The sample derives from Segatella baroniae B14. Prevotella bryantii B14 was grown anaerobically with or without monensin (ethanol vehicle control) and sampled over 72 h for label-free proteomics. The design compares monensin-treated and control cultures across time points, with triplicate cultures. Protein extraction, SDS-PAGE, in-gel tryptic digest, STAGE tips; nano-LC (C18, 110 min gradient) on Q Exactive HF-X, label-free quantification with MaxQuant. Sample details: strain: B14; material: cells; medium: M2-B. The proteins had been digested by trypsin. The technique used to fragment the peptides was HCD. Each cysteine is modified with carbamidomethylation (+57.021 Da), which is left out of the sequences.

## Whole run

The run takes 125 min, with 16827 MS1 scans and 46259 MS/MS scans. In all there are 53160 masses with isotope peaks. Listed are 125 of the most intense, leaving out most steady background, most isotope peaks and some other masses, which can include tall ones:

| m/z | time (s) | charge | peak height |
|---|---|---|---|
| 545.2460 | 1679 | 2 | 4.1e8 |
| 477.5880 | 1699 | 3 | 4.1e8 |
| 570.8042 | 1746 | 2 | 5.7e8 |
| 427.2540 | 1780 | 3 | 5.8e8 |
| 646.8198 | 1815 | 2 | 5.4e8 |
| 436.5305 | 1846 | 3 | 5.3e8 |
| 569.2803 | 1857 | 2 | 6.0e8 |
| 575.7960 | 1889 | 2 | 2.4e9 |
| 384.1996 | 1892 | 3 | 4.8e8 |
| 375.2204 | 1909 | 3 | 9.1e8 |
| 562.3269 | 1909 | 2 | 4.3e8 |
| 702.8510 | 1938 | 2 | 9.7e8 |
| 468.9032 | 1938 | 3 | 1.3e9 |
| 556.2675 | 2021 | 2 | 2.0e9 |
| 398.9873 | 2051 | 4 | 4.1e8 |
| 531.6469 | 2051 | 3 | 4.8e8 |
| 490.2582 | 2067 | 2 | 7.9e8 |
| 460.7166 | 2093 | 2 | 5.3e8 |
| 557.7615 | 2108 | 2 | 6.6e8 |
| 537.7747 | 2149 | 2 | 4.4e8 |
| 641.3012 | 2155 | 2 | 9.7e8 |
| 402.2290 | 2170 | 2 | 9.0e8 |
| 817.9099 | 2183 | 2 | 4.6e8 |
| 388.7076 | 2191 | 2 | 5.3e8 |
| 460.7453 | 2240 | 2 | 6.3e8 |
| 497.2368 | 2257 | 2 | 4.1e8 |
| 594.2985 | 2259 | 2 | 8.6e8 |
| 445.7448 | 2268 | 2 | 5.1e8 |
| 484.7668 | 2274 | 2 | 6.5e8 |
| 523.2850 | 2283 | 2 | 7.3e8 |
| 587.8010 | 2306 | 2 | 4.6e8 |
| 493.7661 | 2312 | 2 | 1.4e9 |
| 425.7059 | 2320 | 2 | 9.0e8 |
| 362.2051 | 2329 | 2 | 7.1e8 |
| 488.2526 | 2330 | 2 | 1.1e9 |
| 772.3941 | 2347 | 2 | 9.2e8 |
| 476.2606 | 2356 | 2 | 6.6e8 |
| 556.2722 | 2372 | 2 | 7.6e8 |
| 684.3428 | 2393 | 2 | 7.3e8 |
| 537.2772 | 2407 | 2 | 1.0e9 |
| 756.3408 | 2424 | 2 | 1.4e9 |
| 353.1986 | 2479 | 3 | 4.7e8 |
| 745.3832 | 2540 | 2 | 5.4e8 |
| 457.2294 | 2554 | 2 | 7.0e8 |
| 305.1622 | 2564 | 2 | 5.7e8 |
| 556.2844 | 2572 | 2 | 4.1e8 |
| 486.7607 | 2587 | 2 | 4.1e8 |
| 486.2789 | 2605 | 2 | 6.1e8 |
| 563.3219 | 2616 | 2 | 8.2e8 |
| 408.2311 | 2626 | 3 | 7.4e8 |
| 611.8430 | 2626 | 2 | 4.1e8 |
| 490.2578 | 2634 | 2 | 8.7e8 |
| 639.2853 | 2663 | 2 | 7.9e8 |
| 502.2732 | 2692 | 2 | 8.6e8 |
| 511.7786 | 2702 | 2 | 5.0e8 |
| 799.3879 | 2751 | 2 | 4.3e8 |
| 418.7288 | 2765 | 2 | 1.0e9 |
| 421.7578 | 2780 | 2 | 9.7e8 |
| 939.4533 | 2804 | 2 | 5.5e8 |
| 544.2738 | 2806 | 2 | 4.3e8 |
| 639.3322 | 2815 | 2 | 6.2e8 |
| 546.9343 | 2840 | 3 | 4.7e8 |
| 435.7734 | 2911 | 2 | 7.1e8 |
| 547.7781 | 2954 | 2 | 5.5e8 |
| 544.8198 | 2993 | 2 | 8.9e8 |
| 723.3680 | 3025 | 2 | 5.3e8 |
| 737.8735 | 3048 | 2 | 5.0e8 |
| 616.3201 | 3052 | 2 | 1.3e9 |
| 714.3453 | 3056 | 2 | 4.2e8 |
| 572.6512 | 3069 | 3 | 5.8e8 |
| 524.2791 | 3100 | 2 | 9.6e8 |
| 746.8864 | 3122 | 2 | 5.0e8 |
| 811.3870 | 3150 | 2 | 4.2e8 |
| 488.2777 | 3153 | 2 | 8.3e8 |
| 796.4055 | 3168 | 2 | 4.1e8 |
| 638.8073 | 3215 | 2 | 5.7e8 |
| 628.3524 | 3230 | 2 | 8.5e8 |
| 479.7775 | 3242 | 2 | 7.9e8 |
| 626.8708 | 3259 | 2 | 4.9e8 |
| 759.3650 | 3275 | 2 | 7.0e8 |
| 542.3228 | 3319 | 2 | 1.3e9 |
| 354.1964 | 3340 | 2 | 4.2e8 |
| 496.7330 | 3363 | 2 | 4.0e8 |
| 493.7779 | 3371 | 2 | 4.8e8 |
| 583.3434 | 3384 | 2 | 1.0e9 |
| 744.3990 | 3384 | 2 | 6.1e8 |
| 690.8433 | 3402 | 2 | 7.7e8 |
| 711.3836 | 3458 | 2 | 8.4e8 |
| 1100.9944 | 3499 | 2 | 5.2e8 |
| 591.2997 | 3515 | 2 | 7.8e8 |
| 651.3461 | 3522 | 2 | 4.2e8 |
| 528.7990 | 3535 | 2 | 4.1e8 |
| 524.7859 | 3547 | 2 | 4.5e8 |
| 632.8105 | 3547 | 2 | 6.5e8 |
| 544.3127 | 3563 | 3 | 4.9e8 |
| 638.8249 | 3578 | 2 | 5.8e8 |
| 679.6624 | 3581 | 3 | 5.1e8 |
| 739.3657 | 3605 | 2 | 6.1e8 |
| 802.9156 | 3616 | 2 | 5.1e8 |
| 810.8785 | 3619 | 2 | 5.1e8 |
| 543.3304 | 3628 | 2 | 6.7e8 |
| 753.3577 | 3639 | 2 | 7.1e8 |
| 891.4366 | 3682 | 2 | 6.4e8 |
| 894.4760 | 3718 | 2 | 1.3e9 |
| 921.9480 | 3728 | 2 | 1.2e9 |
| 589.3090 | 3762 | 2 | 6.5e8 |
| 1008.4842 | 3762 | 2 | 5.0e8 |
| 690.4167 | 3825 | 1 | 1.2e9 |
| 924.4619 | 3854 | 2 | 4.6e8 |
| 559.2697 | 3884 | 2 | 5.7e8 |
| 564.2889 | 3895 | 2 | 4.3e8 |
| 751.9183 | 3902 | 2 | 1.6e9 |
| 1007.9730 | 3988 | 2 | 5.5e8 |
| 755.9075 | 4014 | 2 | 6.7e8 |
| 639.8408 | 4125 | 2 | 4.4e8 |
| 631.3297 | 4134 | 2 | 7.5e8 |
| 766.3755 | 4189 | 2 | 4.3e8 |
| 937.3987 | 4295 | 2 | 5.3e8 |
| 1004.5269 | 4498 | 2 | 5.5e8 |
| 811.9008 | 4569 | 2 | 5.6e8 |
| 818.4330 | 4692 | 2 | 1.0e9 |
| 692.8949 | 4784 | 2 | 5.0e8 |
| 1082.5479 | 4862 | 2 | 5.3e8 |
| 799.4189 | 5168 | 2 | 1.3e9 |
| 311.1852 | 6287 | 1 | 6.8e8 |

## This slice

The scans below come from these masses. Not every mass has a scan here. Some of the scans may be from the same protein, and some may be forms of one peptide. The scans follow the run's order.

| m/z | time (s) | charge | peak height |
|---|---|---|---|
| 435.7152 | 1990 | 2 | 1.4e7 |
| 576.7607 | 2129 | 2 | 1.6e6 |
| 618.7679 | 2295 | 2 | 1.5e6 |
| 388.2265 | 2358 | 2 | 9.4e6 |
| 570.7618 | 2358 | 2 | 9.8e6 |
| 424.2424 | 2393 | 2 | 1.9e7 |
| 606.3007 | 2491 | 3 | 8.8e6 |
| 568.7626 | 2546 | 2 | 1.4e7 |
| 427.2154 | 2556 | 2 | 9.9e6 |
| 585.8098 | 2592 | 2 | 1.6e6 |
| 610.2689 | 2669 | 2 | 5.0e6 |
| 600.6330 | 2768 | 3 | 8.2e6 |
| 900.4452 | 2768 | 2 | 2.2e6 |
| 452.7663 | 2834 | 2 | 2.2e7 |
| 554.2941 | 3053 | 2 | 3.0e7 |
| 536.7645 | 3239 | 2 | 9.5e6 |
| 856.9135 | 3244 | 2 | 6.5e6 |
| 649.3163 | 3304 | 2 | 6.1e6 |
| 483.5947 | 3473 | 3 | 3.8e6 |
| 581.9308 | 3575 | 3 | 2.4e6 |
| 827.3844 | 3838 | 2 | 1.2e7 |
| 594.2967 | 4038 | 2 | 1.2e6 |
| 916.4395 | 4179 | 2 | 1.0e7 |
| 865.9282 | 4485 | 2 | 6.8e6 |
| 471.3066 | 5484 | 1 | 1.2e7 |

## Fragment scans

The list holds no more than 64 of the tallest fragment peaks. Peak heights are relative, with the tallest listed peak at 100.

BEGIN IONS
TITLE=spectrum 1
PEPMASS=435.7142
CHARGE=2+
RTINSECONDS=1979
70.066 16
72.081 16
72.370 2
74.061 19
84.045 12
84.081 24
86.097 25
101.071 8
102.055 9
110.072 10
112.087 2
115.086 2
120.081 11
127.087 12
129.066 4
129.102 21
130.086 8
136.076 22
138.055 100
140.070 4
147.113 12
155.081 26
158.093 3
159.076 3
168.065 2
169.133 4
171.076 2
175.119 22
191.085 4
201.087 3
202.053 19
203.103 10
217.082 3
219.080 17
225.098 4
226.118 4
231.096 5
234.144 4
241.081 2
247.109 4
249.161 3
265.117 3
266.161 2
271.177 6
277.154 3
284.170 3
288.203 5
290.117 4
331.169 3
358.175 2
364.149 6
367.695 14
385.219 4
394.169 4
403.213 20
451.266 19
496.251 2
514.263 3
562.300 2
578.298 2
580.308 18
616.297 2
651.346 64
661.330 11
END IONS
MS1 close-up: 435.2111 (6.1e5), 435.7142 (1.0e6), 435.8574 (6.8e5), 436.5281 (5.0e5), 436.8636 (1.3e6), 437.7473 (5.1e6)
Labelled peaks:
175.119 y1 +R
288.203 y2 +I
451.266 y3 +Y
580.308 y4 +E
651.346 y5 +A
219.080 b2 +AM[+15.9949]
290.117 b3 +A
158.093 y1-NH3
271.177 y2-NH3
562.300 y4-H2O
155.081 b2-CH4SO
226.118 b3-CH4SO
191.085 a2
403.213 prec-CH4SO^2
364.149 internal AEY
84.045 immonium E-H2O
86.097 immonium L/I
102.055 immonium E
112.087 immonium R-NH3
136.076 immonium Y
Top candidate: AM[+15.9949]AEYIR selected as M+1
How sure: near certain, 99%

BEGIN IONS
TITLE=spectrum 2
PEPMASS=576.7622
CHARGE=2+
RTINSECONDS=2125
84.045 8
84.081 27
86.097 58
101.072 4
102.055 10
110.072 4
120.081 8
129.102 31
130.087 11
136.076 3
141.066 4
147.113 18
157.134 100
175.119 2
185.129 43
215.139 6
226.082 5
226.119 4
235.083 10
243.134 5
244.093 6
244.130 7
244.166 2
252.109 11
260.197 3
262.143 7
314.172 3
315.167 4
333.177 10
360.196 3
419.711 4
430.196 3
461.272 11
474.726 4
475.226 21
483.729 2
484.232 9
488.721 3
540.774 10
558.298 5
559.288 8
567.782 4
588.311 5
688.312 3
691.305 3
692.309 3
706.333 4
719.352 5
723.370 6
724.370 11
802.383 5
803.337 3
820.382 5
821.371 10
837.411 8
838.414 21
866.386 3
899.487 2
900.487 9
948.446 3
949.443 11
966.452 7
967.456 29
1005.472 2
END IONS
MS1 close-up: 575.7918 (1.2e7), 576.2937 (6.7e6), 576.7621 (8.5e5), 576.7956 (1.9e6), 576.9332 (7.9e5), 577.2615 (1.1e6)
Labelled peaks:
175.119 y1 +R
360.196 y3 +NA
475.226 y4 +D
588.311 y5 +L
719.352 y6 +M
866.386 y7 +M[+15.9949]
802.383 y7-CH4SO
488.721 y8-H2O^2
141.066 b2-H2O
84.045 immonium Q-NH3
86.097 immonium L/I
101.072 immonium Q
Top candidate: GTQM[+15.9949]MLDNAR
How sure: near certain, 98%
Further peaks fit a co-eluting peptide: ALENFDKADK/2 at m/z 575.79, with y1 147.113, b2 185.129, b3 314.172, y3 333.177, y4 461.272, y6 723.370, y7 837.411, y8 966.452

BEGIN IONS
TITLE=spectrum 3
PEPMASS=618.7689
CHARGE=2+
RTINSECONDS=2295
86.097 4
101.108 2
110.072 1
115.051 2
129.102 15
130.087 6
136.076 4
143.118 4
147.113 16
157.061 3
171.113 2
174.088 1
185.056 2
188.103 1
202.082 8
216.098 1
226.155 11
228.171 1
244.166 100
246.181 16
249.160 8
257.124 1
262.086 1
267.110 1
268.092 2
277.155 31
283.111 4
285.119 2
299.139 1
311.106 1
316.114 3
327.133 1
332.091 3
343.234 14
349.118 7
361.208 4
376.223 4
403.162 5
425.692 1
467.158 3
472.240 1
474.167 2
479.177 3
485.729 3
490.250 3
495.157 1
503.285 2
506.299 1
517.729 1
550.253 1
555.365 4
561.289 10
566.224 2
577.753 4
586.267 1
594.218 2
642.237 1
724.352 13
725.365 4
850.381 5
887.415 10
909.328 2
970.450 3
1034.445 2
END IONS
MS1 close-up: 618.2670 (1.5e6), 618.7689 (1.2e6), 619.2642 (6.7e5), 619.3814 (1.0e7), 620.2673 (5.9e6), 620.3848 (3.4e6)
Labelled peaks:
147.113 y1 +K
246.181 y2 +V
361.208 y3 +D
490.250 y4 +E
561.289 y5 +A
724.352 y6 +Y
887.415 y7 +Y
1034.445 y8 +M[+15.9949]
517.729 y8^2
202.082 b2 +SN
349.118 b3 +M[+15.9949]
129.102 y1-H2O
130.087 y1-NH3
228.171 y2-H2O
472.240 y4-H2O
970.450 y8-CH4SO
485.729 y8-CH4SO^2
185.056 b2-NH3
285.119 b3-CH4SO
332.091 b3-NH3
495.157 b4-NH3
174.088 a2
586.267 prec-CH4SO^2
316.114 internal AED
474.167 internal M[+15.9949]YY
479.177 internal YAED
101.108 immonium K
136.076 immonium Y
Top candidate: SNM[+15.9949]YYAEDVK selected as M+1
How sure: near certain, 99%

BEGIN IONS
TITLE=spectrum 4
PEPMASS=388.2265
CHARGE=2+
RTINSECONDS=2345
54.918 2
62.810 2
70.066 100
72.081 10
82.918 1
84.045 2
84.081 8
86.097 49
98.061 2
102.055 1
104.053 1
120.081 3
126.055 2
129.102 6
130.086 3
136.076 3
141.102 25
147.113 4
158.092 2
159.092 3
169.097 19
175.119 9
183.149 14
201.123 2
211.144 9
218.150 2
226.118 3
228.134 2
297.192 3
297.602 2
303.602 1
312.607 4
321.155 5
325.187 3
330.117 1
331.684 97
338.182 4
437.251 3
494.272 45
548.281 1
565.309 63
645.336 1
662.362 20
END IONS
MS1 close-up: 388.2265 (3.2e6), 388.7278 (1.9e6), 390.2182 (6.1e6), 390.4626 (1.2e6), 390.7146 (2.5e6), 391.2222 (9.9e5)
Labelled peaks:
175.119 y1 +R
338.182 y2 +Y
437.251 y3 +V
494.272 y4 +G
565.309 y5 +A
662.362 y6 +P
331.684 y6^2
211.144 b2 +LP
158.092 y1-NH3
321.155 y2-NH3
548.281 y5-NH3
645.336 y6-NH3
183.149 a2
141.102 internal PA-CO
169.097 internal PA
226.118 internal PAG
228.134 internal AGV
325.187 internal PAGV
70.066 immonium P
72.081 immonium V
86.097 immonium L/I
136.076 immonium Y
Top candidate: LPAGVYR
How sure: near certain, 99%

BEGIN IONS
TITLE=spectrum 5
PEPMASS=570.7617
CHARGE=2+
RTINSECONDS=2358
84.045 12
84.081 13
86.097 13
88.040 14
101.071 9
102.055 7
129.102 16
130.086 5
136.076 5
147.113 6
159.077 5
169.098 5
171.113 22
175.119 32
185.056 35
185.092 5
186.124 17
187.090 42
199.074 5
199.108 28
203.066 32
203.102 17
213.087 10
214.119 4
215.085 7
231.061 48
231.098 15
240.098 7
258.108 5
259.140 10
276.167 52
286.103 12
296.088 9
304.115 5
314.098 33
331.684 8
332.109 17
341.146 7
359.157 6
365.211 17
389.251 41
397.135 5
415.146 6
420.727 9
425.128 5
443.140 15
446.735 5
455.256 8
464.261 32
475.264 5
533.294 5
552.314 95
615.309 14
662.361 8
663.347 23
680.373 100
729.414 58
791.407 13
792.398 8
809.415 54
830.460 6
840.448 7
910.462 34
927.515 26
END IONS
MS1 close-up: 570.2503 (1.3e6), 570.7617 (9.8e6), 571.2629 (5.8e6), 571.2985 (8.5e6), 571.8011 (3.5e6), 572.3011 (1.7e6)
Labelled peaks:
175.119 y1 +R
276.167 y2 +T
389.251 y3 +I
552.314 y4 +Y
680.373 y5 +Q
809.415 y6 +E
910.462 y7 +T
231.061 b2 +DD
332.109 b3 +T
259.140 y2-NH3
662.361 y5-H2O
663.347 y5-NH3
331.684 y5-H2O^2
791.407 y6-H2O
314.098 b3-H2O
443.140 b4-H2O
88.040 a1
203.066 a2
304.115 a3
203.102 internal TE-CO
213.087 internal TE-H2O
231.098 internal TE
240.098 internal EQ-H2O
258.108 internal EQ
341.146 internal TEQ-H2O
359.157 internal TEQ
84.045 immonium E-H2O
86.097 immonium L/I
101.071 immonium Q
102.055 immonium E
136.076 immonium Y
Top candidate: DDTEQYITR
How sure: near certain, 99%

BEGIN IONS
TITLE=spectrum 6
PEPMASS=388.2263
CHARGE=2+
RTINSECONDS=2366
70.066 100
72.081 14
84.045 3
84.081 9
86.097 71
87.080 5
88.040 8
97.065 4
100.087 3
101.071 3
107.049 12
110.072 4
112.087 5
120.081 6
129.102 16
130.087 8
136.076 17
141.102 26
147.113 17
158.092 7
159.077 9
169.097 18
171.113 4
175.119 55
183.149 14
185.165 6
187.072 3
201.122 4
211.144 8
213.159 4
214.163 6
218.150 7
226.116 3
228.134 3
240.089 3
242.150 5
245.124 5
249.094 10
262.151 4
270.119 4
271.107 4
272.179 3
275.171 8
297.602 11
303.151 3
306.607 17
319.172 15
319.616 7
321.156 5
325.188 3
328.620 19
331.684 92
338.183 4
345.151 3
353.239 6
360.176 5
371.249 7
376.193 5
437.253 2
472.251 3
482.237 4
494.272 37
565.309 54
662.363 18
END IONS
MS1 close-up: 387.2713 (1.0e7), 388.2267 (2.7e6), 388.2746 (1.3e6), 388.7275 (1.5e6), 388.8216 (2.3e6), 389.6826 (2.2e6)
Same precursor as scan 4 and at about the same time. Shared peaks include that scan's b2, y1, y2, y3, y4, y5, y6 and y6^2.
Labelled peaks:
175.119 y1 +R
338.183 y2 +Y
437.253 y3 +V
494.272 y4 +G
565.309 y5 +A
662.363 y6 +P
331.684 y6^2
211.144 b2 +LP
158.092 y1-NH3
321.156 y2-NH3
183.149 a2
141.102 internal PA-CO
169.097 internal PA
228.134 internal AGV
325.188 internal PAGV
70.066 immonium P
72.081 immonium V
86.097 immonium L/I
112.087 immonium R-NH3
136.076 immonium Y
Top candidate: LPAGVYR
How sure: near certain, 99%

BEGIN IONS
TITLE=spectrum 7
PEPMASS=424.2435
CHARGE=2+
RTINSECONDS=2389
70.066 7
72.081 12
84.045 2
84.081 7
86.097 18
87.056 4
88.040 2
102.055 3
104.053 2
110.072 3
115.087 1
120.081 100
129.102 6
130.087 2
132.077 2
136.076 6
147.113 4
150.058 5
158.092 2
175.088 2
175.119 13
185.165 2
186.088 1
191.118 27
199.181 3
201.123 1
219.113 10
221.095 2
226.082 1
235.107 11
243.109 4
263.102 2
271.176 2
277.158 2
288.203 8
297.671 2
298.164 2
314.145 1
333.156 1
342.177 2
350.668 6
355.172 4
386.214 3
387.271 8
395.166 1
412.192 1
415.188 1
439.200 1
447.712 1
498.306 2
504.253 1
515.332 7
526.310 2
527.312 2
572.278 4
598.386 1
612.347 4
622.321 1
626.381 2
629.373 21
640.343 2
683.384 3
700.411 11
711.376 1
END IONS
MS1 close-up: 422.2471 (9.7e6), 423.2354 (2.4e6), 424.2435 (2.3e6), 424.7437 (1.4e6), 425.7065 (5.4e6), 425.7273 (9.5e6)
Labelled peaks:
175.119 y1 +R
288.203 y2 +I
387.271 y3 +V
515.332 y4 +Q
629.373 y5 +N
700.411 y6 +A
219.113 b2 +FA
333.156 b3 +N
158.092 y1-NH3
271.176 y2-NH3
498.306 y4-NH3
612.347 y5-NH3
683.384 y6-NH3
191.118 a2
186.088 internal AN
243.109 internal NQ
314.145 internal ANQ
342.177 internal NQV
72.081 immonium V
84.045 immonium Q-NH3
86.097 immonium L/I
87.056 immonium N
120.081 immonium F
Top candidate: FANQVIR
How sure: near certain, 99%

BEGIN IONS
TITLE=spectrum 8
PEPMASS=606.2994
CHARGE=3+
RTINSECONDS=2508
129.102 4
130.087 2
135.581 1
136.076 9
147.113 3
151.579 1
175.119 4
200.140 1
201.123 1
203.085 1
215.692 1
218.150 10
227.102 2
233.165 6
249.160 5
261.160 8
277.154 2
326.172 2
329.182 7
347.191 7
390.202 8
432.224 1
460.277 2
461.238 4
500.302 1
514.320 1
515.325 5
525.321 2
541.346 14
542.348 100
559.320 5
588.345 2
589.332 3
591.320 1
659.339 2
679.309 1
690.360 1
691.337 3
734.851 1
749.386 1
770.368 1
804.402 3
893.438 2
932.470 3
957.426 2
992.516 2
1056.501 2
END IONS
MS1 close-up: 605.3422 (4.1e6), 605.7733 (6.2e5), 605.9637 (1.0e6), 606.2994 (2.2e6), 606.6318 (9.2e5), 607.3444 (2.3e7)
Labelled peaks:
175.119 y1 +R
957.426 y8
1056.501 y9 +V
691.337 y12^2 +PEV
734.851 y13^2 +S
770.368 y14^2 +A
277.154 b2 +IY
893.438 y8-CH4SO
659.339 y12-CH4SO^2
249.160 a2
136.076 immonium Y
Top candidate: IYASPEVVNANHQAM[+15.9949]R selected as M+1
How sure: likely, 80%

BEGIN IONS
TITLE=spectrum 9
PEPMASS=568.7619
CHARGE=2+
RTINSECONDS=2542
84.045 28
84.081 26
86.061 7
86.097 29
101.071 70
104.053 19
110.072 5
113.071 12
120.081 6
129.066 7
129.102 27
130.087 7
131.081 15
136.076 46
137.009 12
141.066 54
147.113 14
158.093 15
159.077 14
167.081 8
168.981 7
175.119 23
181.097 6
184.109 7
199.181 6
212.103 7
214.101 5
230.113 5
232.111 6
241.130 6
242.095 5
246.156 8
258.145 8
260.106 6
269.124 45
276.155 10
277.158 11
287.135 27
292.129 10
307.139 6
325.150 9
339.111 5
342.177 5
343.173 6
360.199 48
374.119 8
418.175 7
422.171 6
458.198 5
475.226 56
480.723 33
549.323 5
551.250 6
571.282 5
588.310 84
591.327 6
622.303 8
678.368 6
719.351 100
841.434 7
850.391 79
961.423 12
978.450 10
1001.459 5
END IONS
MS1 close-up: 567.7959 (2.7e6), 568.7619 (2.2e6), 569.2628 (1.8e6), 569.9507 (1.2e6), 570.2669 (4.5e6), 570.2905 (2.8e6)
Relative to scan 2, the neutral mass is about 16.00 Da lighter. Shared peaks include scan 2's y1, y3, y4, y5 and y6. Moved by the same mass: that scan's y7 to 850.391.
Labelled peaks:
175.119 y1 +R
246.156 y2 +A
360.199 y3 +N
475.226 y4 +D
588.310 y5 +L
719.351 y6 +M
850.391 y7 +M
978.450 y8 +Q
159.077 b2 +GT
287.135 b3 +Q
418.175 b4 +M
158.093 y1-NH3
343.173 y3-NH3
458.198 y4-NH3
571.282 y5-NH3
961.423 y8-NH3
480.723 y8-H2O^2
141.066 b2-H2O
269.124 b3-H2O
131.081 a2
212.103 internal TQ-H2O
230.113 internal TQ
232.111 internal QM-CO
260.106 internal QM
84.045 immonium Q-NH3
86.097 immonium L/I
101.071 immonium Q
104.053 immonium M
Top candidate: GTQMMLDNAR
How sure: near certain, 99%

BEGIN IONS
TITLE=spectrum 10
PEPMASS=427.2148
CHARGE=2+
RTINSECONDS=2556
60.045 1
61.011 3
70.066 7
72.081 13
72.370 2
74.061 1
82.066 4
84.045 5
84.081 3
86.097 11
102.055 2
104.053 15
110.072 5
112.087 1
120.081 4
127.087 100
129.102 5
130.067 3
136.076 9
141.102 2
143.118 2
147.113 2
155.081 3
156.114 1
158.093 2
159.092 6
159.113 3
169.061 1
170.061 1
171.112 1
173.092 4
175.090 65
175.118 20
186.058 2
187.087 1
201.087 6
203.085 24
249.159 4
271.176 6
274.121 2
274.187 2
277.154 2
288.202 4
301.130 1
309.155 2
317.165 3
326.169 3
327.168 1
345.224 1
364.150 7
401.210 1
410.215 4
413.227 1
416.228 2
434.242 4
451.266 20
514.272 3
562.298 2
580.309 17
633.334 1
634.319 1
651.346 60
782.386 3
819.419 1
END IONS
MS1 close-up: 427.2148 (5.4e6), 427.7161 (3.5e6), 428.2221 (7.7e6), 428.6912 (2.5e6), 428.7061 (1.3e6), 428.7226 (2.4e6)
Labelled peaks:
175.118 y1 +R
288.202 y2 +I
451.266 y3 +Y
580.309 y4 +E
651.346 y5 +A
782.386 y6 +M
203.085 b2 +AM
274.121 b3 +A
158.093 y1-NH3
271.176 y2-NH3
434.242 y3-NH3
562.298 y4-H2O
633.334 y5-H2O
634.319 y5-NH3
175.090 a2
173.092 internal AE-CO
201.087 internal AE
249.159 internal YI-CO
277.154 internal YI
364.150 internal AEY
84.045 immonium E-H2O
86.097 immonium L/I
102.055 immonium E
104.053 immonium M
112.087 immonium R-NH3
136.076 immonium Y
Top candidate: AMAEYIR
How sure: near certain, 99%

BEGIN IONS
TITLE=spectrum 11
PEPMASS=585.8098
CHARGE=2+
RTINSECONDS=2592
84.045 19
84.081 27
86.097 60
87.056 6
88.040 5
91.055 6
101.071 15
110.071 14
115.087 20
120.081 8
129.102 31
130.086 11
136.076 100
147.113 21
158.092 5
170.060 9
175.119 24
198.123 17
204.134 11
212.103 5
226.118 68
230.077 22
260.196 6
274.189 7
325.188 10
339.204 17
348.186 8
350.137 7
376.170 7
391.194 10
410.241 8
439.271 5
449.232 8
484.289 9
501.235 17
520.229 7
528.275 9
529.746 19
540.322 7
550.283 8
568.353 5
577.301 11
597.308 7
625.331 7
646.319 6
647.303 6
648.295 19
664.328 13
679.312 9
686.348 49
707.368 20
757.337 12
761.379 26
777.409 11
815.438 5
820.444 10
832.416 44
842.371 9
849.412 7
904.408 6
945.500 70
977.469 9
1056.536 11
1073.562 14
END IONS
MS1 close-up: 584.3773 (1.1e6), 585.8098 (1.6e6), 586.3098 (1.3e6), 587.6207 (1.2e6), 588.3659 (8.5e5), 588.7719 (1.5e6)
Labelled peaks:
175.119 y1 +R
391.194 y3 +SE
648.295 y5 +QE
761.379 y6 +L
832.416 y7 +A
945.500 y8 +L
1073.562 y9 +Q
226.118 b2 +PQ
339.204 b3 +L
410.241 b4 +A
158.092 y1-NH3
1056.536 y9-NH3
528.275 y9-H2O^2
198.123 a2
577.301 prec-NH3^2
84.045 immonium E-H2O
86.097 immonium L/I
101.071 immonium Q
Top candidate: PQLALQESER
How sure: near certain, 99%

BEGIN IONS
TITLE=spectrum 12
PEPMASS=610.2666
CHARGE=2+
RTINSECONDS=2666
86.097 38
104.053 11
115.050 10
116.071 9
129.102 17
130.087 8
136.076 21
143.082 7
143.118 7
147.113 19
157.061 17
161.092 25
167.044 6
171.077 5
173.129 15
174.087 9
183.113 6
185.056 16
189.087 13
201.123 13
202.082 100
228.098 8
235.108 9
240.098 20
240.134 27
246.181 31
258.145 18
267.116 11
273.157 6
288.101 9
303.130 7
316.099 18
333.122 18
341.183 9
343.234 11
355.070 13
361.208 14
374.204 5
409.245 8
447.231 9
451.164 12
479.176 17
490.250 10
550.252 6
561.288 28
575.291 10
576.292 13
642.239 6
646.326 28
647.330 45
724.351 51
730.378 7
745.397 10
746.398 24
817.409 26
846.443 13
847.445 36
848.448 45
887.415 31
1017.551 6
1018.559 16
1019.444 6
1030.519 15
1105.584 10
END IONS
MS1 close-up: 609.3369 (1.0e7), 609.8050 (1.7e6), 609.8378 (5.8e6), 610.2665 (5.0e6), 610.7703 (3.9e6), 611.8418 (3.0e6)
Labelled peaks:
147.113 y1 +K
246.181 y2 +V
361.208 y3 +D
490.250 y4 +E
561.288 y5 +A
724.351 y6 +Y
887.415 y7 +Y
202.082 b2 +SN
333.122 b3 +M
129.102 y1-H2O
130.087 y1-NH3
185.056 b2-NH3
316.099 b3-NH3
174.087 a2
479.176 internal YAED
104.053 immonium M
136.076 immonium Y
Top candidate: SNMYYAEDVK
How sure: near certain, 99%
Further peaks fit a co-eluting peptide: LSGLTVAQANSR/2 at m/z 608.83, with b2 201.123, b3 258.145, y4 447.231, y5 575.291, y6 646.326, y7 745.397, y8 846.443

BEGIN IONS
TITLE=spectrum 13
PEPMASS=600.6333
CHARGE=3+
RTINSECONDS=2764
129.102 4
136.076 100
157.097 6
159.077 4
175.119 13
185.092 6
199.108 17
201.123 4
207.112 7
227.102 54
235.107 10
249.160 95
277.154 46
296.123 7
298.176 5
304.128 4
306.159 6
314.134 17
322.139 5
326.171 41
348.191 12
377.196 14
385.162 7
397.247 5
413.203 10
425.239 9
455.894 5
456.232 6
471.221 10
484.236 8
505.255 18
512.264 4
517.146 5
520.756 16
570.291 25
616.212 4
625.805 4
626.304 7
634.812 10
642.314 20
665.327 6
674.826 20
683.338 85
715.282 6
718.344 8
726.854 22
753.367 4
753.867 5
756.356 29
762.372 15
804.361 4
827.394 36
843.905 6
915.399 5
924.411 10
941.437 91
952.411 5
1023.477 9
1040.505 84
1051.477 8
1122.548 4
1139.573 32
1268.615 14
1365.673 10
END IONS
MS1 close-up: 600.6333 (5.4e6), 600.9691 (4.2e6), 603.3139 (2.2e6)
Labelled peaks:
175.119 y1 +R
306.159 y2 +M
377.196 y3 +A
505.255 y4 +Q
642.314 y5 +H
756.356 y6 +N
827.394 y7 +A
941.437 y8 +N
471.221 y8^2
1040.505 y9 +V
520.756 y9^2
1139.573 y10 +V
570.291 y10^2
1268.615 y11 +E
634.812 y11^2
1365.673 y12 +P
683.338 y12^2
726.854 y13^2 +S
762.372 y14^2 +A
843.905 y15^2 +Y
277.154 b2 +IY
348.191 b3 +A
924.411 y8-NH3
1023.477 y9-NH3
1122.548 y10-NH3
625.805 y11-H2O^2
626.304 y11-NH3^2
674.826 y12-NH3^2
718.344 y13-NH3^2
753.367 y14-H2O^2
753.867 y14-NH3^2
249.160 a2
157.097 internal SP-CO
159.077 internal AS
185.092 internal SP
199.108 internal PE-CO
207.112 internal YA-CO
227.102 internal PE
235.107 internal YA
296.123 internal SPE-H2O
304.128 internal YAS-H2O
314.134 internal SPE
322.139 internal YAS
326.171 internal PEV
413.203 internal SPEV
425.239 internal PEVV
136.076 immonium Y
Top candidate: IYASPEVVNANHQAMR
How sure: near certain, 99%

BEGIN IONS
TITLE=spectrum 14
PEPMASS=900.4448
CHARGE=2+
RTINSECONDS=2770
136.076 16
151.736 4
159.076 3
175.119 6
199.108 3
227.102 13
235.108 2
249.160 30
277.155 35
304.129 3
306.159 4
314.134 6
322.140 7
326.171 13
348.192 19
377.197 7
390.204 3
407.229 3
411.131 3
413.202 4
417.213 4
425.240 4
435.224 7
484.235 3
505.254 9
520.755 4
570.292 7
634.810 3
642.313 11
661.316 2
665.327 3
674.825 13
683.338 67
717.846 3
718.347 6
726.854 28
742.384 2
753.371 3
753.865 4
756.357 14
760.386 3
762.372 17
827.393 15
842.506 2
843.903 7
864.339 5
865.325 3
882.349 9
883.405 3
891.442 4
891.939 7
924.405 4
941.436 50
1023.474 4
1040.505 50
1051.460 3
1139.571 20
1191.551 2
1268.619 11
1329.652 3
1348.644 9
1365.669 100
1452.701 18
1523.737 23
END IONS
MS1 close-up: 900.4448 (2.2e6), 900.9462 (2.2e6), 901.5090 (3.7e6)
Same neutral mass as scan 13, at another charge and at about the same time. Recurring here: scan 13's y10^2, y11, y11^2, y12, y12^2, y13^2, y14^2 and y15^2.
Labelled peaks:
175.119 y1 +R
306.159 y2 +M
377.197 y3 +A
505.254 y4 +Q
642.313 y5 +H
756.357 y6 +N
827.393 y7 +A
941.436 y8 +N
1040.505 y9 +V
520.755 y9^2
1139.571 y10 +V
570.292 y10^2
1268.619 y11 +E
634.810 y11^2
1365.669 y12 +P
683.338 y12^2
1452.701 y13 +S
726.854 y13^2
1523.737 y14 +A
762.372 y14^2
843.903 y15^2 +Y
277.155 b2 +IY
348.192 b3 +A
435.224 b4 +S
661.316 b6 +PE
760.386 b7 +V
924.405 y8-NH3
1023.474 y9-NH3
1348.644 y12-NH3
674.825 y12-NH3^2
717.846 y13-H2O^2
718.347 y13-NH3^2
753.371 y14-H2O^2
753.865 y14-NH3^2
417.213 b4-H2O
742.384 b7-H2O
249.160 a2
407.229 a4
891.442 prec-H2O^2
891.939 prec-NH3^2
159.076 internal AS
199.108 internal PE-CO
227.102 internal PE
235.108 internal YA
304.129 internal YAS-H2O
314.134 internal SPE
322.140 internal YAS
326.171 internal PEV
413.202 internal SPEV
425.240 internal PEVV
136.076 immonium Y
Top candidate: IYASPEVVNANHQAMR
How sure: near certain, 99%

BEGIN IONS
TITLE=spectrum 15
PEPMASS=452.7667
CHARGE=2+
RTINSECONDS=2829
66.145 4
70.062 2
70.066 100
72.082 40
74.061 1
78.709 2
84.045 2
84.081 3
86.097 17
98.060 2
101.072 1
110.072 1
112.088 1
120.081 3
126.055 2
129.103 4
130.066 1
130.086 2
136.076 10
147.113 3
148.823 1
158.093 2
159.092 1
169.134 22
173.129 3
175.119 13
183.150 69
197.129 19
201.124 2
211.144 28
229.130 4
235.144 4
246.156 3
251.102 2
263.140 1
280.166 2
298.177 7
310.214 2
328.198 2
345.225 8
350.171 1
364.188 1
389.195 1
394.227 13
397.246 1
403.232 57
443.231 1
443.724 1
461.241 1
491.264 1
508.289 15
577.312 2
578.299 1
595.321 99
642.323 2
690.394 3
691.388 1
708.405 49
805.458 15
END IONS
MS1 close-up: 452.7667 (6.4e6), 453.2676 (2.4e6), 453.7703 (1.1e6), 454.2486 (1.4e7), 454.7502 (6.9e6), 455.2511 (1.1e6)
Labelled peaks:
175.119 y1 +R
246.156 y2 +A
345.225 y3 +V
508.289 y4 +Y
595.321 y5 +S
708.405 y6 +L
805.458 y7 +P
403.232 y7^2
197.129 b2 +VP
310.214 b3 +L
397.246 b4 +S
158.093 y1-NH3
229.130 y2-NH3
328.198 y3-NH3
491.264 y4-NH3
577.312 y5-H2O
578.299 y5-NH3
690.394 y6-H2O
394.227 y7-H2O^2
169.134 a2
173.129 internal LS-CO
183.150 internal PL-CO
201.124 internal LS
211.144 internal PL
235.144 internal YV-CO
251.102 internal SY
263.140 internal YV
280.166 internal PLS-H2O
298.177 internal PLS
350.171 internal SYV
364.188 internal LSY
461.241 internal PLSY
70.066 immonium P
72.082 immonium V
86.097 immonium L/I
112.088 immonium R-NH3
136.076 immonium Y
Top candidate: VPLSYVAR
How sure: near certain, 99%

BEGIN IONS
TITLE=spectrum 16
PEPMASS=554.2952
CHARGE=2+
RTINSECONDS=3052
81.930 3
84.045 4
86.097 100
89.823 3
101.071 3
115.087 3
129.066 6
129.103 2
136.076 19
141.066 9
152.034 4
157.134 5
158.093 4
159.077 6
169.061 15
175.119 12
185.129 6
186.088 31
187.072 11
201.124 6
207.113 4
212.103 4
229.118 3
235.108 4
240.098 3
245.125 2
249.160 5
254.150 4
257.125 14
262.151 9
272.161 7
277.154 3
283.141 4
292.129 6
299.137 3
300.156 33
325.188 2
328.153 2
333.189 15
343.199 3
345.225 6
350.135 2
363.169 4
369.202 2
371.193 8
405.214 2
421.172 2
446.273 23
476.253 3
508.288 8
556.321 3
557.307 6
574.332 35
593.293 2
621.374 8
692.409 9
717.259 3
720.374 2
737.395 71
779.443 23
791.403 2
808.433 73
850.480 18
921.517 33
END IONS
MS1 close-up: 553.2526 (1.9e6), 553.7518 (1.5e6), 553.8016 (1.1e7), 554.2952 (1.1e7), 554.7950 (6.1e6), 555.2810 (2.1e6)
Labelled peaks:
175.119 y1 +R
262.151 y2 +S
333.189 y3 +A
446.273 y4 +L
574.332 y5 +Q
737.395 y6 +Y
369.202 y6^2
808.433 y7 +A
921.517 y8 +I
187.072 b2 +AD
300.156 b3 +I
371.193 b4 +A
158.093 y1-NH3
245.125 y2-NH3
556.321 y5-H2O
557.307 y5-NH3
720.374 y6-NH3
791.403 y7-NH3
169.061 b2-H2O
159.077 a2
272.161 a3
343.199 a4
157.134 internal IA-CO
185.129 internal IA
201.124 internal DI-CO
207.113 internal AY-CO
229.118 internal DI
235.108 internal AY
292.129 internal YQ
363.169 internal AYQ
405.214 internal YQL
476.253 internal IAYQ
84.045 immonium Q-NH3
86.097 immonium L/I
101.071 immonium Q
136.076 immonium Y
Top candidate: ADIAYQLASR
How sure: near certain, 99%
Further peaks fit a co-eluting peptide: GQAASALYGIR/2 at m/z 553.80, with b2 186.088, b3 257.125, y3 345.225, y4 508.288, y5 621.374, y6 692.409, y7 779.443, y8 850.480

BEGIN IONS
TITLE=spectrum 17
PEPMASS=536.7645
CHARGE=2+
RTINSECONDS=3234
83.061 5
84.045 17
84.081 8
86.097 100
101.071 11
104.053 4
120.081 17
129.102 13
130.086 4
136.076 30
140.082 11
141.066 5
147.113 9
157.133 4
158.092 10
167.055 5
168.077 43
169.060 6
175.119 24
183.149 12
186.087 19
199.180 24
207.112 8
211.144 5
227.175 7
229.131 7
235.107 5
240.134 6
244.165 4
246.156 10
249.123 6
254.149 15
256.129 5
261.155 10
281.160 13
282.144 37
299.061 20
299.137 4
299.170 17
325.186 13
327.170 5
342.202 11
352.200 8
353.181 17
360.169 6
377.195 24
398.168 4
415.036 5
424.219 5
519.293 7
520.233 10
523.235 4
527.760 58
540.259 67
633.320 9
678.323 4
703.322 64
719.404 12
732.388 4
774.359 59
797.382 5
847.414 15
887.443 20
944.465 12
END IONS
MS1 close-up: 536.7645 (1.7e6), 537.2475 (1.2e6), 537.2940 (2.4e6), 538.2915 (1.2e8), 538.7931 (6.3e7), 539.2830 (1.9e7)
Labelled peaks:
175.119 y1 +R
246.156 y2 +A
377.195 y3 +M
540.259 y4 +Y
703.322 y5 +Y
774.359 y6 +A
887.443 y7 +L
944.465 y8 +G
186.087 b2 +QG
299.170 b3 +L
229.131 y2-NH3
360.169 y3-NH3
523.235 y4-NH3
168.077 b2-H2O
169.060 b2-NH3
281.160 b3-H2O
282.144 b3-NH3
352.200 b4-H2O
353.181 b4-NH3
678.323 b6-H2O
101.071 a1
158.092 a2
527.760 prec-H2O^2
207.112 internal AY-CO
235.107 internal AY
398.168 internal AYY
84.045 immonium Q-NH3
86.097 immonium L/I
104.053 immonium M
136.076 immonium Y
Top candidate: QGLAYYMAR
How sure: near certain, 99%
Further peaks fit a co-eluting peptide: IIDVLGSDNK/2 at m/z 537.29, with y1 147.113, b2 227.175, y2 261.155, b3 342.202, y5 520.233, y6 633.320, y7 732.388, y8 847.414

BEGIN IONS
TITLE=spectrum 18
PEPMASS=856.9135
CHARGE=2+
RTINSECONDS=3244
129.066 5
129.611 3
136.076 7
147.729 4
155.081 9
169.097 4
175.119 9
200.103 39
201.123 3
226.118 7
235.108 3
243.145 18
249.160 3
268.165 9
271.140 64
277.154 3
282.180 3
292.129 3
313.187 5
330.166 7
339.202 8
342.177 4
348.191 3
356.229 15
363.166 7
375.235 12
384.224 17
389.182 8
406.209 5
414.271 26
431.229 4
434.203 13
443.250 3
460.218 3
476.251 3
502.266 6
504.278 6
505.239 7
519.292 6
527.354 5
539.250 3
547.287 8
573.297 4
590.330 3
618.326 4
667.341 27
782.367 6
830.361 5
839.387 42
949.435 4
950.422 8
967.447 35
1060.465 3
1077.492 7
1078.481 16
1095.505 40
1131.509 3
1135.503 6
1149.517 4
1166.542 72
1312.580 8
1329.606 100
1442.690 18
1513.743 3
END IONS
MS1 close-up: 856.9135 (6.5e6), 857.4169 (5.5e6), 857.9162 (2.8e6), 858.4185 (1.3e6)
Labelled peaks:
175.119 y1 +R
375.235 y3 +SL
504.278 y4 +E
667.341 y5 +Y
782.367 y6 +D
839.387 y7 +G
967.447 y8 +Q
1095.505 y9 +Q
1166.542 y10 +A
1329.606 y11 +Y
1442.690 y12 +I
129.066 b2 +GA
200.103 b3 +A
271.140 b4 +A
384.224 b5 +I
547.287 b6 +Y
618.326 b7 +A
949.435 y8-H2O
950.422 y8-NH3
1077.492 y9-H2O
1078.481 y9-NH3
539.250 y9-H2O^2
1149.517 y10-NH3
1312.580 y11-NH3
243.145 a4
356.229 a5
519.292 a6
590.330 a7
201.123 internal SL
235.108 internal YA
249.160 internal IY-CO
277.154 internal IY
330.166 internal ESL
348.191 internal AIY
363.166 internal YAQ
476.251 internal IYAQ
136.076 immonium Y
Top candidate: GAAAIYAQQGDYESLR
How sure: near certain, 99%

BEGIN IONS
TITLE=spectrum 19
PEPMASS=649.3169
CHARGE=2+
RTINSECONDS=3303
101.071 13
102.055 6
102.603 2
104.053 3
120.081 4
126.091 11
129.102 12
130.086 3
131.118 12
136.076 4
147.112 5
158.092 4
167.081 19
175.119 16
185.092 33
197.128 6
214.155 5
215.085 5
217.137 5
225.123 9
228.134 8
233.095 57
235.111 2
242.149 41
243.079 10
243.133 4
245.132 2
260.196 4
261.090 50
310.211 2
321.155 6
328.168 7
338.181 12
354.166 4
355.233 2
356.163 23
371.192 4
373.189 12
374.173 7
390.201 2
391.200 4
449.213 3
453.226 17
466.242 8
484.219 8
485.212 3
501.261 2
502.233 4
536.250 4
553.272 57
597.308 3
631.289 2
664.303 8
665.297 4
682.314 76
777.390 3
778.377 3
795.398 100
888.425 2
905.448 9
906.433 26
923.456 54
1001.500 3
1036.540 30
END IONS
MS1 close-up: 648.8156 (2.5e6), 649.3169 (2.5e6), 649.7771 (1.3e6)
Labelled peaks:
175.119 y1 +R
338.181 y2 +Y
466.242 y3 +Q
553.272 y4 +S
682.314 y5 +E
795.398 y6 +L
923.456 y7 +Q
1036.540 y8 +L
261.090 b2 +EM
374.173 b3 +L
502.233 b4 +Q
158.092 y1-NH3
321.155 y2-NH3
449.213 y3-NH3
536.250 y4-NH3
664.303 y5-H2O
777.390 y6-H2O
778.377 y6-NH3
905.448 y7-H2O
906.433 y7-NH3
453.226 y7-H2O^2
243.079 b2-H2O
356.163 b3-H2O
484.219 b4-H2O
597.308 b5-H2O
102.055 a1
233.095 a2
214.155 internal LQ-CO
217.137 internal ML-CO
225.123 internal LE-H2O
242.149 internal LQ
243.133 internal LE
245.132 internal ML
355.233 internal LQL
371.192 internal QLE
373.189 internal MLQ
101.071 immonium Q
104.053 immonium M
136.076 immonium Y
Top candidate: EMLQLESQYR selected as M+1
How sure: near certain, 99%

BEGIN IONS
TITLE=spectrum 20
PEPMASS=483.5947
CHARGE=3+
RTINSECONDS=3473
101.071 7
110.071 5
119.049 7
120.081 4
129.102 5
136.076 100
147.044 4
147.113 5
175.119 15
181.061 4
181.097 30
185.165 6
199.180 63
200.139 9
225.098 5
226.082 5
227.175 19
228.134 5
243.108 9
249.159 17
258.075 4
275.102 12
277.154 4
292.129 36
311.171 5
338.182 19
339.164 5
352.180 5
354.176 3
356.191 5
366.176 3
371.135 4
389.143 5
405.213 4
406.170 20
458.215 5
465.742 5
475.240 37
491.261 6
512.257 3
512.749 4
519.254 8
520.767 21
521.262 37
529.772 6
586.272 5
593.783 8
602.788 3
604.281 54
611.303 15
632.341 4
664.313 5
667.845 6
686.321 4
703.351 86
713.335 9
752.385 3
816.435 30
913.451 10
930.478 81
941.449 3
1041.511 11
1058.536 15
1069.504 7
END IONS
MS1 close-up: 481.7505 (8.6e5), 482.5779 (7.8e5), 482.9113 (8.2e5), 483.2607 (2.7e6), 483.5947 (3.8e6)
Labelled peaks:
175.119 y1 +R
338.182 y2 +Y
475.240 y3 +H
604.281 y4 +E
703.351 y5 +V
352.180 y5^2
816.435 y6 +I
930.478 y7 +N
465.742 y7^2
1058.536 y8 +Q
529.772 y8^2
611.303 y9^2 +Y
667.845 y10^2 +L
227.175 b2 +IL
632.341 b5 +YQN
458.215 y3-NH3
586.272 y4-H2O
686.321 y5-NH3
913.451 y7-NH3
1041.511 y8-NH3
520.767 y8-H2O^2
521.262 y8-NH3^2
602.788 y9-NH3^2
199.180 a2
200.139 internal NI-CO
228.134 internal NI
243.108 internal QN
249.159 internal LY-CO
277.154 internal LY
292.129 internal YQ
356.191 internal QNI
366.176 internal VEH
405.213 internal LYQ
406.170 internal YQN
519.254 internal LYQN
101.071 immonium Q
110.071 immonium H
136.076 immonium Y
Top candidate: ILYQNIVEHYR selected as M+1
How sure: near certain, 99%

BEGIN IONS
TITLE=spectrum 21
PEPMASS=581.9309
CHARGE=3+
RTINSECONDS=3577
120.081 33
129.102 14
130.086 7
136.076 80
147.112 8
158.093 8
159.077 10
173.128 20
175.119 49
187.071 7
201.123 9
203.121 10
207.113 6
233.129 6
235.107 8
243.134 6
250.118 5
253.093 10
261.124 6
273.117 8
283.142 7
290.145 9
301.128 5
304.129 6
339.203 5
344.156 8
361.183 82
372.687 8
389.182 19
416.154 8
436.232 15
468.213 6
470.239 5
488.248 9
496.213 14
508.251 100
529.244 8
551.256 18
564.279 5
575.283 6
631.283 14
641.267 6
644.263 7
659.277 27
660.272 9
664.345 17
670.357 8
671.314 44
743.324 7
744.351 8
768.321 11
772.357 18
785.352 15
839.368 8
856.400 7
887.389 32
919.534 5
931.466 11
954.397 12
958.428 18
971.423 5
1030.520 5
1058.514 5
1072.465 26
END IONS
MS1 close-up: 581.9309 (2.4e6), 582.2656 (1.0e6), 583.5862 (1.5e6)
Labelled peaks:
175.119 y1 +R
290.145 y2 +D
361.183 y3 +A
508.251 y4 +F
671.314 y5 +Y
785.352 y6 +N
856.400 y7 +A
971.423 y8 +D
496.213 b5
659.277 b6 +Y
772.357 b7 +I
887.389 b8 +D
958.428 b9 +A
1072.465 b10 +N
158.093 y1-NH3
273.117 y2-NH3
344.156 y3-NH3
768.321 y6-NH3
839.368 y7-NH3
954.397 y8-NH3
641.267 b6-H2O
631.283 a6
159.077 internal DA-CO
187.071 internal DA
253.093 internal DH
301.128 internal HY
416.154 internal DHY
529.244 internal DHYI
120.081 immonium F
136.076 immonium Y
Top candidate: GSVDHYIDANYFADR selected as M+1
How sure: near certain, 99%

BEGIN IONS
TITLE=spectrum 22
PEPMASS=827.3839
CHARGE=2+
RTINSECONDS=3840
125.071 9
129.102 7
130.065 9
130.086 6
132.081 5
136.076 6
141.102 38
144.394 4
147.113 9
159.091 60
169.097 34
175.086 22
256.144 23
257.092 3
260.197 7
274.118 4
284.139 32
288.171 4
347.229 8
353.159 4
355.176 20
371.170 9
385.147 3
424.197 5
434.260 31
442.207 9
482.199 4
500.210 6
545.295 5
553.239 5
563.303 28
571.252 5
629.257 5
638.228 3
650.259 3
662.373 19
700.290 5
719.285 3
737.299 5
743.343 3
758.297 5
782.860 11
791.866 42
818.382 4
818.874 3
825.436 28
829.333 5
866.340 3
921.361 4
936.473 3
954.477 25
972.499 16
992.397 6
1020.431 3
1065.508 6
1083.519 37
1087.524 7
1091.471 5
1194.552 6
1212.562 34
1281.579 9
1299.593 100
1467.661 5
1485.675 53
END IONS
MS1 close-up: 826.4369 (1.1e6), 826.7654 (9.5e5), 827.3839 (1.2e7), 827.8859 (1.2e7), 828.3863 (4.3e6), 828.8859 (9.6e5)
Labelled peaks:
147.113 y1 +K
260.197 y2 +L
347.229 y3 +S
434.260 y4 +S
563.303 y5 +E
662.373 y6 +V
825.436 y7 +Y
954.477 y8 +E
1083.519 y9 +E
1212.562 y10 +E
1299.593 y11 +S
1485.675 y12 +W
743.343 y12^2
791.866 y13^2 +P
169.097 b2 +AP
355.176 b3 +W
442.207 b4 +S
571.252 b5 +E
700.290 b6 +E
829.333 b7 +E
992.397 b8 +Y
1091.471 b9 +V
129.102 y1-H2O
130.086 y1-NH3
545.295 y5-H2O
936.473 y8-H2O
1065.508 y9-H2O
1194.552 y10-H2O
1281.579 y11-H2O
1467.661 y12-H2O
782.860 y13-H2O^2
424.197 b4-H2O
553.239 b5-H2O
141.102 a2
818.382 prec-H2O^2
818.874 prec-NH3^2
256.144 internal PW-CO
274.118 internal WS
284.139 internal PW
353.159 internal PWS-H2O
371.170 internal PWS
500.210 internal PWSE
629.257 internal PWSEE
758.297 internal PWSEEE
136.076 immonium Y
159.091 immonium W
Top candidate: APWSEEEYVESSLK
How sure: near certain, 99%

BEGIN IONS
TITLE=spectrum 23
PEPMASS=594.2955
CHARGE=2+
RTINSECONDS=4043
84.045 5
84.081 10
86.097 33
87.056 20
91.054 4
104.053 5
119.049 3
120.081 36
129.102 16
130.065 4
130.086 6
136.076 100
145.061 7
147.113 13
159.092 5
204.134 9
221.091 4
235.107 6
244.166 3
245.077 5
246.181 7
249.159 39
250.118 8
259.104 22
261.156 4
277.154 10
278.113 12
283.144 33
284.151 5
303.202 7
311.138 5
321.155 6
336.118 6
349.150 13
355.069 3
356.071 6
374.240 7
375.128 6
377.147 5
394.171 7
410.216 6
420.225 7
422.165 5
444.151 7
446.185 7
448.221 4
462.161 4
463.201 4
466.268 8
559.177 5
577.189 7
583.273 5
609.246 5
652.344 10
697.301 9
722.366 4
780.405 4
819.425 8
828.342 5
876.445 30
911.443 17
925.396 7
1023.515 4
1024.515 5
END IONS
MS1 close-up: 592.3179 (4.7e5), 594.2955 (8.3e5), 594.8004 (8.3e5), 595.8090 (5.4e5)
Labelled peaks:
147.113 y1 +K
204.134 y2 +G
303.202 y3 +V
466.268 y4 +Y
652.344 y5 +W
780.405 y6 +Q
911.443 y7 +M
1024.515 y8 +I
277.154 b2 +YI
129.102 y1-H2O
130.086 y1-NH3
249.159 a2
446.185 internal MQW
609.246 internal MQWY
84.045 immonium Q-NH3
84.081 immonium K-NH3
86.097 immonium L/I
104.053 immonium M
136.076 immonium Y
159.092 immonium W
Top candidate: YIMQWYVGK
How sure: very likely, 90%

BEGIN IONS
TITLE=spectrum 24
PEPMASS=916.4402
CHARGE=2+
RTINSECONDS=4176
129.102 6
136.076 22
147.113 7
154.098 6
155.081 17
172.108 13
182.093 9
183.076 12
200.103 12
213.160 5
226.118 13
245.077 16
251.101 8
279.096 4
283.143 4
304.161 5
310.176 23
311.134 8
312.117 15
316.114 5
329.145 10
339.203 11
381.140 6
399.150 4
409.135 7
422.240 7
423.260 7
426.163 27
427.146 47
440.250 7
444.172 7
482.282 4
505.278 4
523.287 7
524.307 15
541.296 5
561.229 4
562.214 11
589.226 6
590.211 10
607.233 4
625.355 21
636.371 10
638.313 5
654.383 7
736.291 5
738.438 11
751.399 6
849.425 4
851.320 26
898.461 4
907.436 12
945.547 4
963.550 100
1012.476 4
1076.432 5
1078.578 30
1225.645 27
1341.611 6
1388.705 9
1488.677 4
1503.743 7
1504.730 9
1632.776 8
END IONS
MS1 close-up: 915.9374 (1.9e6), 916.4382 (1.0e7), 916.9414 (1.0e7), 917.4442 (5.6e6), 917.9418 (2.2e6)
Labelled peaks:
147.113 y1 +K
310.176 y2 +Y
423.260 y3 +I
524.307 y4 +T
625.355 y5 +T
738.438 y6 +L
963.550 y8 +PQ
482.282 y8^2
1078.578 y9 +D
1225.645 y10 +F
1388.705 y11 +Y
1503.743 y12 +D
1632.776 y13 +E
200.103 b2 +QA
329.145 b3 +E
444.172 b4 +D
607.233 b5 +Y
129.102 y1-H2O
945.547 y8-H2O
182.093 b2-H2O
183.076 b2-NH3
311.134 b3-H2O
312.117 b3-NH3
426.163 b4-H2O
427.146 b4-NH3
589.226 b5-H2O
590.211 b5-NH3
736.291 b6-H2O
851.320 b7-H2O
1076.432 b9-H2O
172.108 a2
907.436 prec-H2O^2
226.118 internal PQ
245.077 internal ED
251.101 internal DY-CO
279.096 internal DY
316.114 internal AED
339.203 internal PQL
440.250 internal PQLT
541.296 internal PQLTT
654.383 internal PQLTTI
136.076 immonium Y
Top candidate: QAEDYFDPQLTTIYK
How sure: near certain, 99%

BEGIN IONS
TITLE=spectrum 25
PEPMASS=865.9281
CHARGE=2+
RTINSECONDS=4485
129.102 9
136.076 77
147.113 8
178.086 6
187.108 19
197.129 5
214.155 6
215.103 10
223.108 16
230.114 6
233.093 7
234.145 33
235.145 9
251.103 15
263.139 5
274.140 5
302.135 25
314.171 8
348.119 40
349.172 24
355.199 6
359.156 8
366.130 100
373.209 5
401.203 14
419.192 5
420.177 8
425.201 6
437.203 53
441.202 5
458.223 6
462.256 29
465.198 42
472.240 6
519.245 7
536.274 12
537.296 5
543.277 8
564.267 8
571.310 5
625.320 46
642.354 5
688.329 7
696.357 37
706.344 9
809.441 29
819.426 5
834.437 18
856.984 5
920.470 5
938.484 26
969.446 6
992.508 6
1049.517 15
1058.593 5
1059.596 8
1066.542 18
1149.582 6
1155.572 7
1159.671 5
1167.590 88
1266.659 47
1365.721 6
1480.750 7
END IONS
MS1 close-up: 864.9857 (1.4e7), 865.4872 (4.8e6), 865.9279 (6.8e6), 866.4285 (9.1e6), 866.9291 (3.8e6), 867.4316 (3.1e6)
Labelled peaks:
147.113 y1 +K
234.145 y2 +S
349.172 y3 +D
462.256 y4 +L
625.320 y5 +Y
696.357 y6 +A
809.441 y7 +L
938.484 y8 +E
1066.542 y9 +Q
1167.590 y10 +T
1266.659 y11 +V
1365.721 y12 +V
1480.750 y13 +D
251.103 b2 +YS
366.130 b3 +D
465.198 b4 +V
564.267 b5 +V
129.102 y1-H2O
920.470 y8-H2O
1049.517 y9-NH3
1149.582 y10-H2O
233.093 b2-H2O
348.119 b3-H2O
223.108 a2
437.203 a4
536.274 a5
187.108 internal DV-CO
215.103 internal DV
230.114 internal TQ
302.135 internal SDV
314.171 internal DVV
359.156 internal TQE
401.203 internal SDVV
458.223 internal VTQE
472.240 internal TQEL
136.076 immonium Y
Top candidate: YSDVVTQELAYLDSK
How sure: near certain, 99%
Further peaks fit a co-eluting peptide: ITSAPGANNGIMNVVYSAPAEYNLK/3 at m/z 865.43, with b4 373.209, y7 834.437, y9 992.508, y10 1155.572

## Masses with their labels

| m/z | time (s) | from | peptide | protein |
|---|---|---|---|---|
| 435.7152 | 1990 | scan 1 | AM[+15.9949]AEYIR selected as M+1 | Uncharacterized protein (D8DSW1) |
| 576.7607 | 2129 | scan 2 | GTQM[+15.9949]MLDNAR | Uncharacterized protein (D8DSW1) |
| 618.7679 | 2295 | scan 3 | SNM[+15.9949]YYAEDVK selected as M+1 | Uncharacterized protein (D8DSW1) |
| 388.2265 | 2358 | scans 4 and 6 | LPAGVYR | Uncharacterized protein (D8DSW1) |
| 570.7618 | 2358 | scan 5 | DDTEQYITR | Uncharacterized protein (D8DSW1) |
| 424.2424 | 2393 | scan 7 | FANQVIR | Uncharacterized protein (D8DSW1) |
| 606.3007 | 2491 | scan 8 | IYASPEVVNANHQAM[+15.9949]R selected as M+1 (uncertain) | Uncharacterized protein (D8DSW1), if the peptide is right |
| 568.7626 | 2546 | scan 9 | GTQMMLDNAR | Uncharacterized protein (D8DSW1) |
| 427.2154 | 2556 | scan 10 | AMAEYIR | Uncharacterized protein (D8DSW1) |
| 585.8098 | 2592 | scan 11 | PQLALQESER | Uncharacterized protein (D8DSW1) |
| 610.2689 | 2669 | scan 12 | SNMYYAEDVK | Uncharacterized protein (D8DSW1) |
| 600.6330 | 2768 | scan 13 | IYASPEVVNANHQAMR | Uncharacterized protein (D8DSW1) |
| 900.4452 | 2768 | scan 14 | IYASPEVVNANHQAMR | Uncharacterized protein (D8DSW1) |
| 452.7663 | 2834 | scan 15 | VPLSYVAR | Uncharacterized protein (D8DSW1) |
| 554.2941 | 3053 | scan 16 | ADIAYQLASR | Uncharacterized protein (D8DSW1) |
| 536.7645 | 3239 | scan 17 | QGLAYYMAR | Uncharacterized protein (D8DSW1) |
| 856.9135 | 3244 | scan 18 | GAAAIYAQQGDYESLR | Uncharacterized protein (D8DSW1) |
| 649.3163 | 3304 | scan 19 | EMLQLESQYR selected as M+1 | Uncharacterized protein (D8DSW1) |
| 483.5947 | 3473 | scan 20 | ILYQNIVEHYR selected as M+1 | Uncharacterized protein (D8DSW1) |
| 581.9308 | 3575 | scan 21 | GSVDHYIDANYFADR selected as M+1 | Uncharacterized protein (D8DSW1) |
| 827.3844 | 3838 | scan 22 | APWSEEEYVESSLK | Uncharacterized protein (D8DSW1) |
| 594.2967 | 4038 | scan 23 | YIMQWYVGK | Uncharacterized protein (D8DSW1) |
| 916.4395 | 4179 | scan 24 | QAEDYFDPQLTTIYK | Uncharacterized protein (D8DSW1) |
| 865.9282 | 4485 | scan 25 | YSDVVTQELAYLDSK | Uncharacterized protein (D8DSW1) |
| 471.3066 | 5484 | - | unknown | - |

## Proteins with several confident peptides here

- Scans 1, 2, 3, 4, 5, 6, 7, 9, 10, 11, 12, 13, 14, 15, 16, 17, 18, 19, 20, 21, 22, 23, 24 and 25: 19 peptides of Uncharacterized protein (PBR_1042, D8DSW1, Segatella baroniae). These scans cover residues 49-63, 72-78, 135-144, 156-162, 181-196, 257-263, 287-296, 302-311, 328-342, 359-369, 437-460, 481-497, 516-529, 539-548, 556-565, 610-625 and 678-686 of its 697 residues. Scan 8 may belong here too.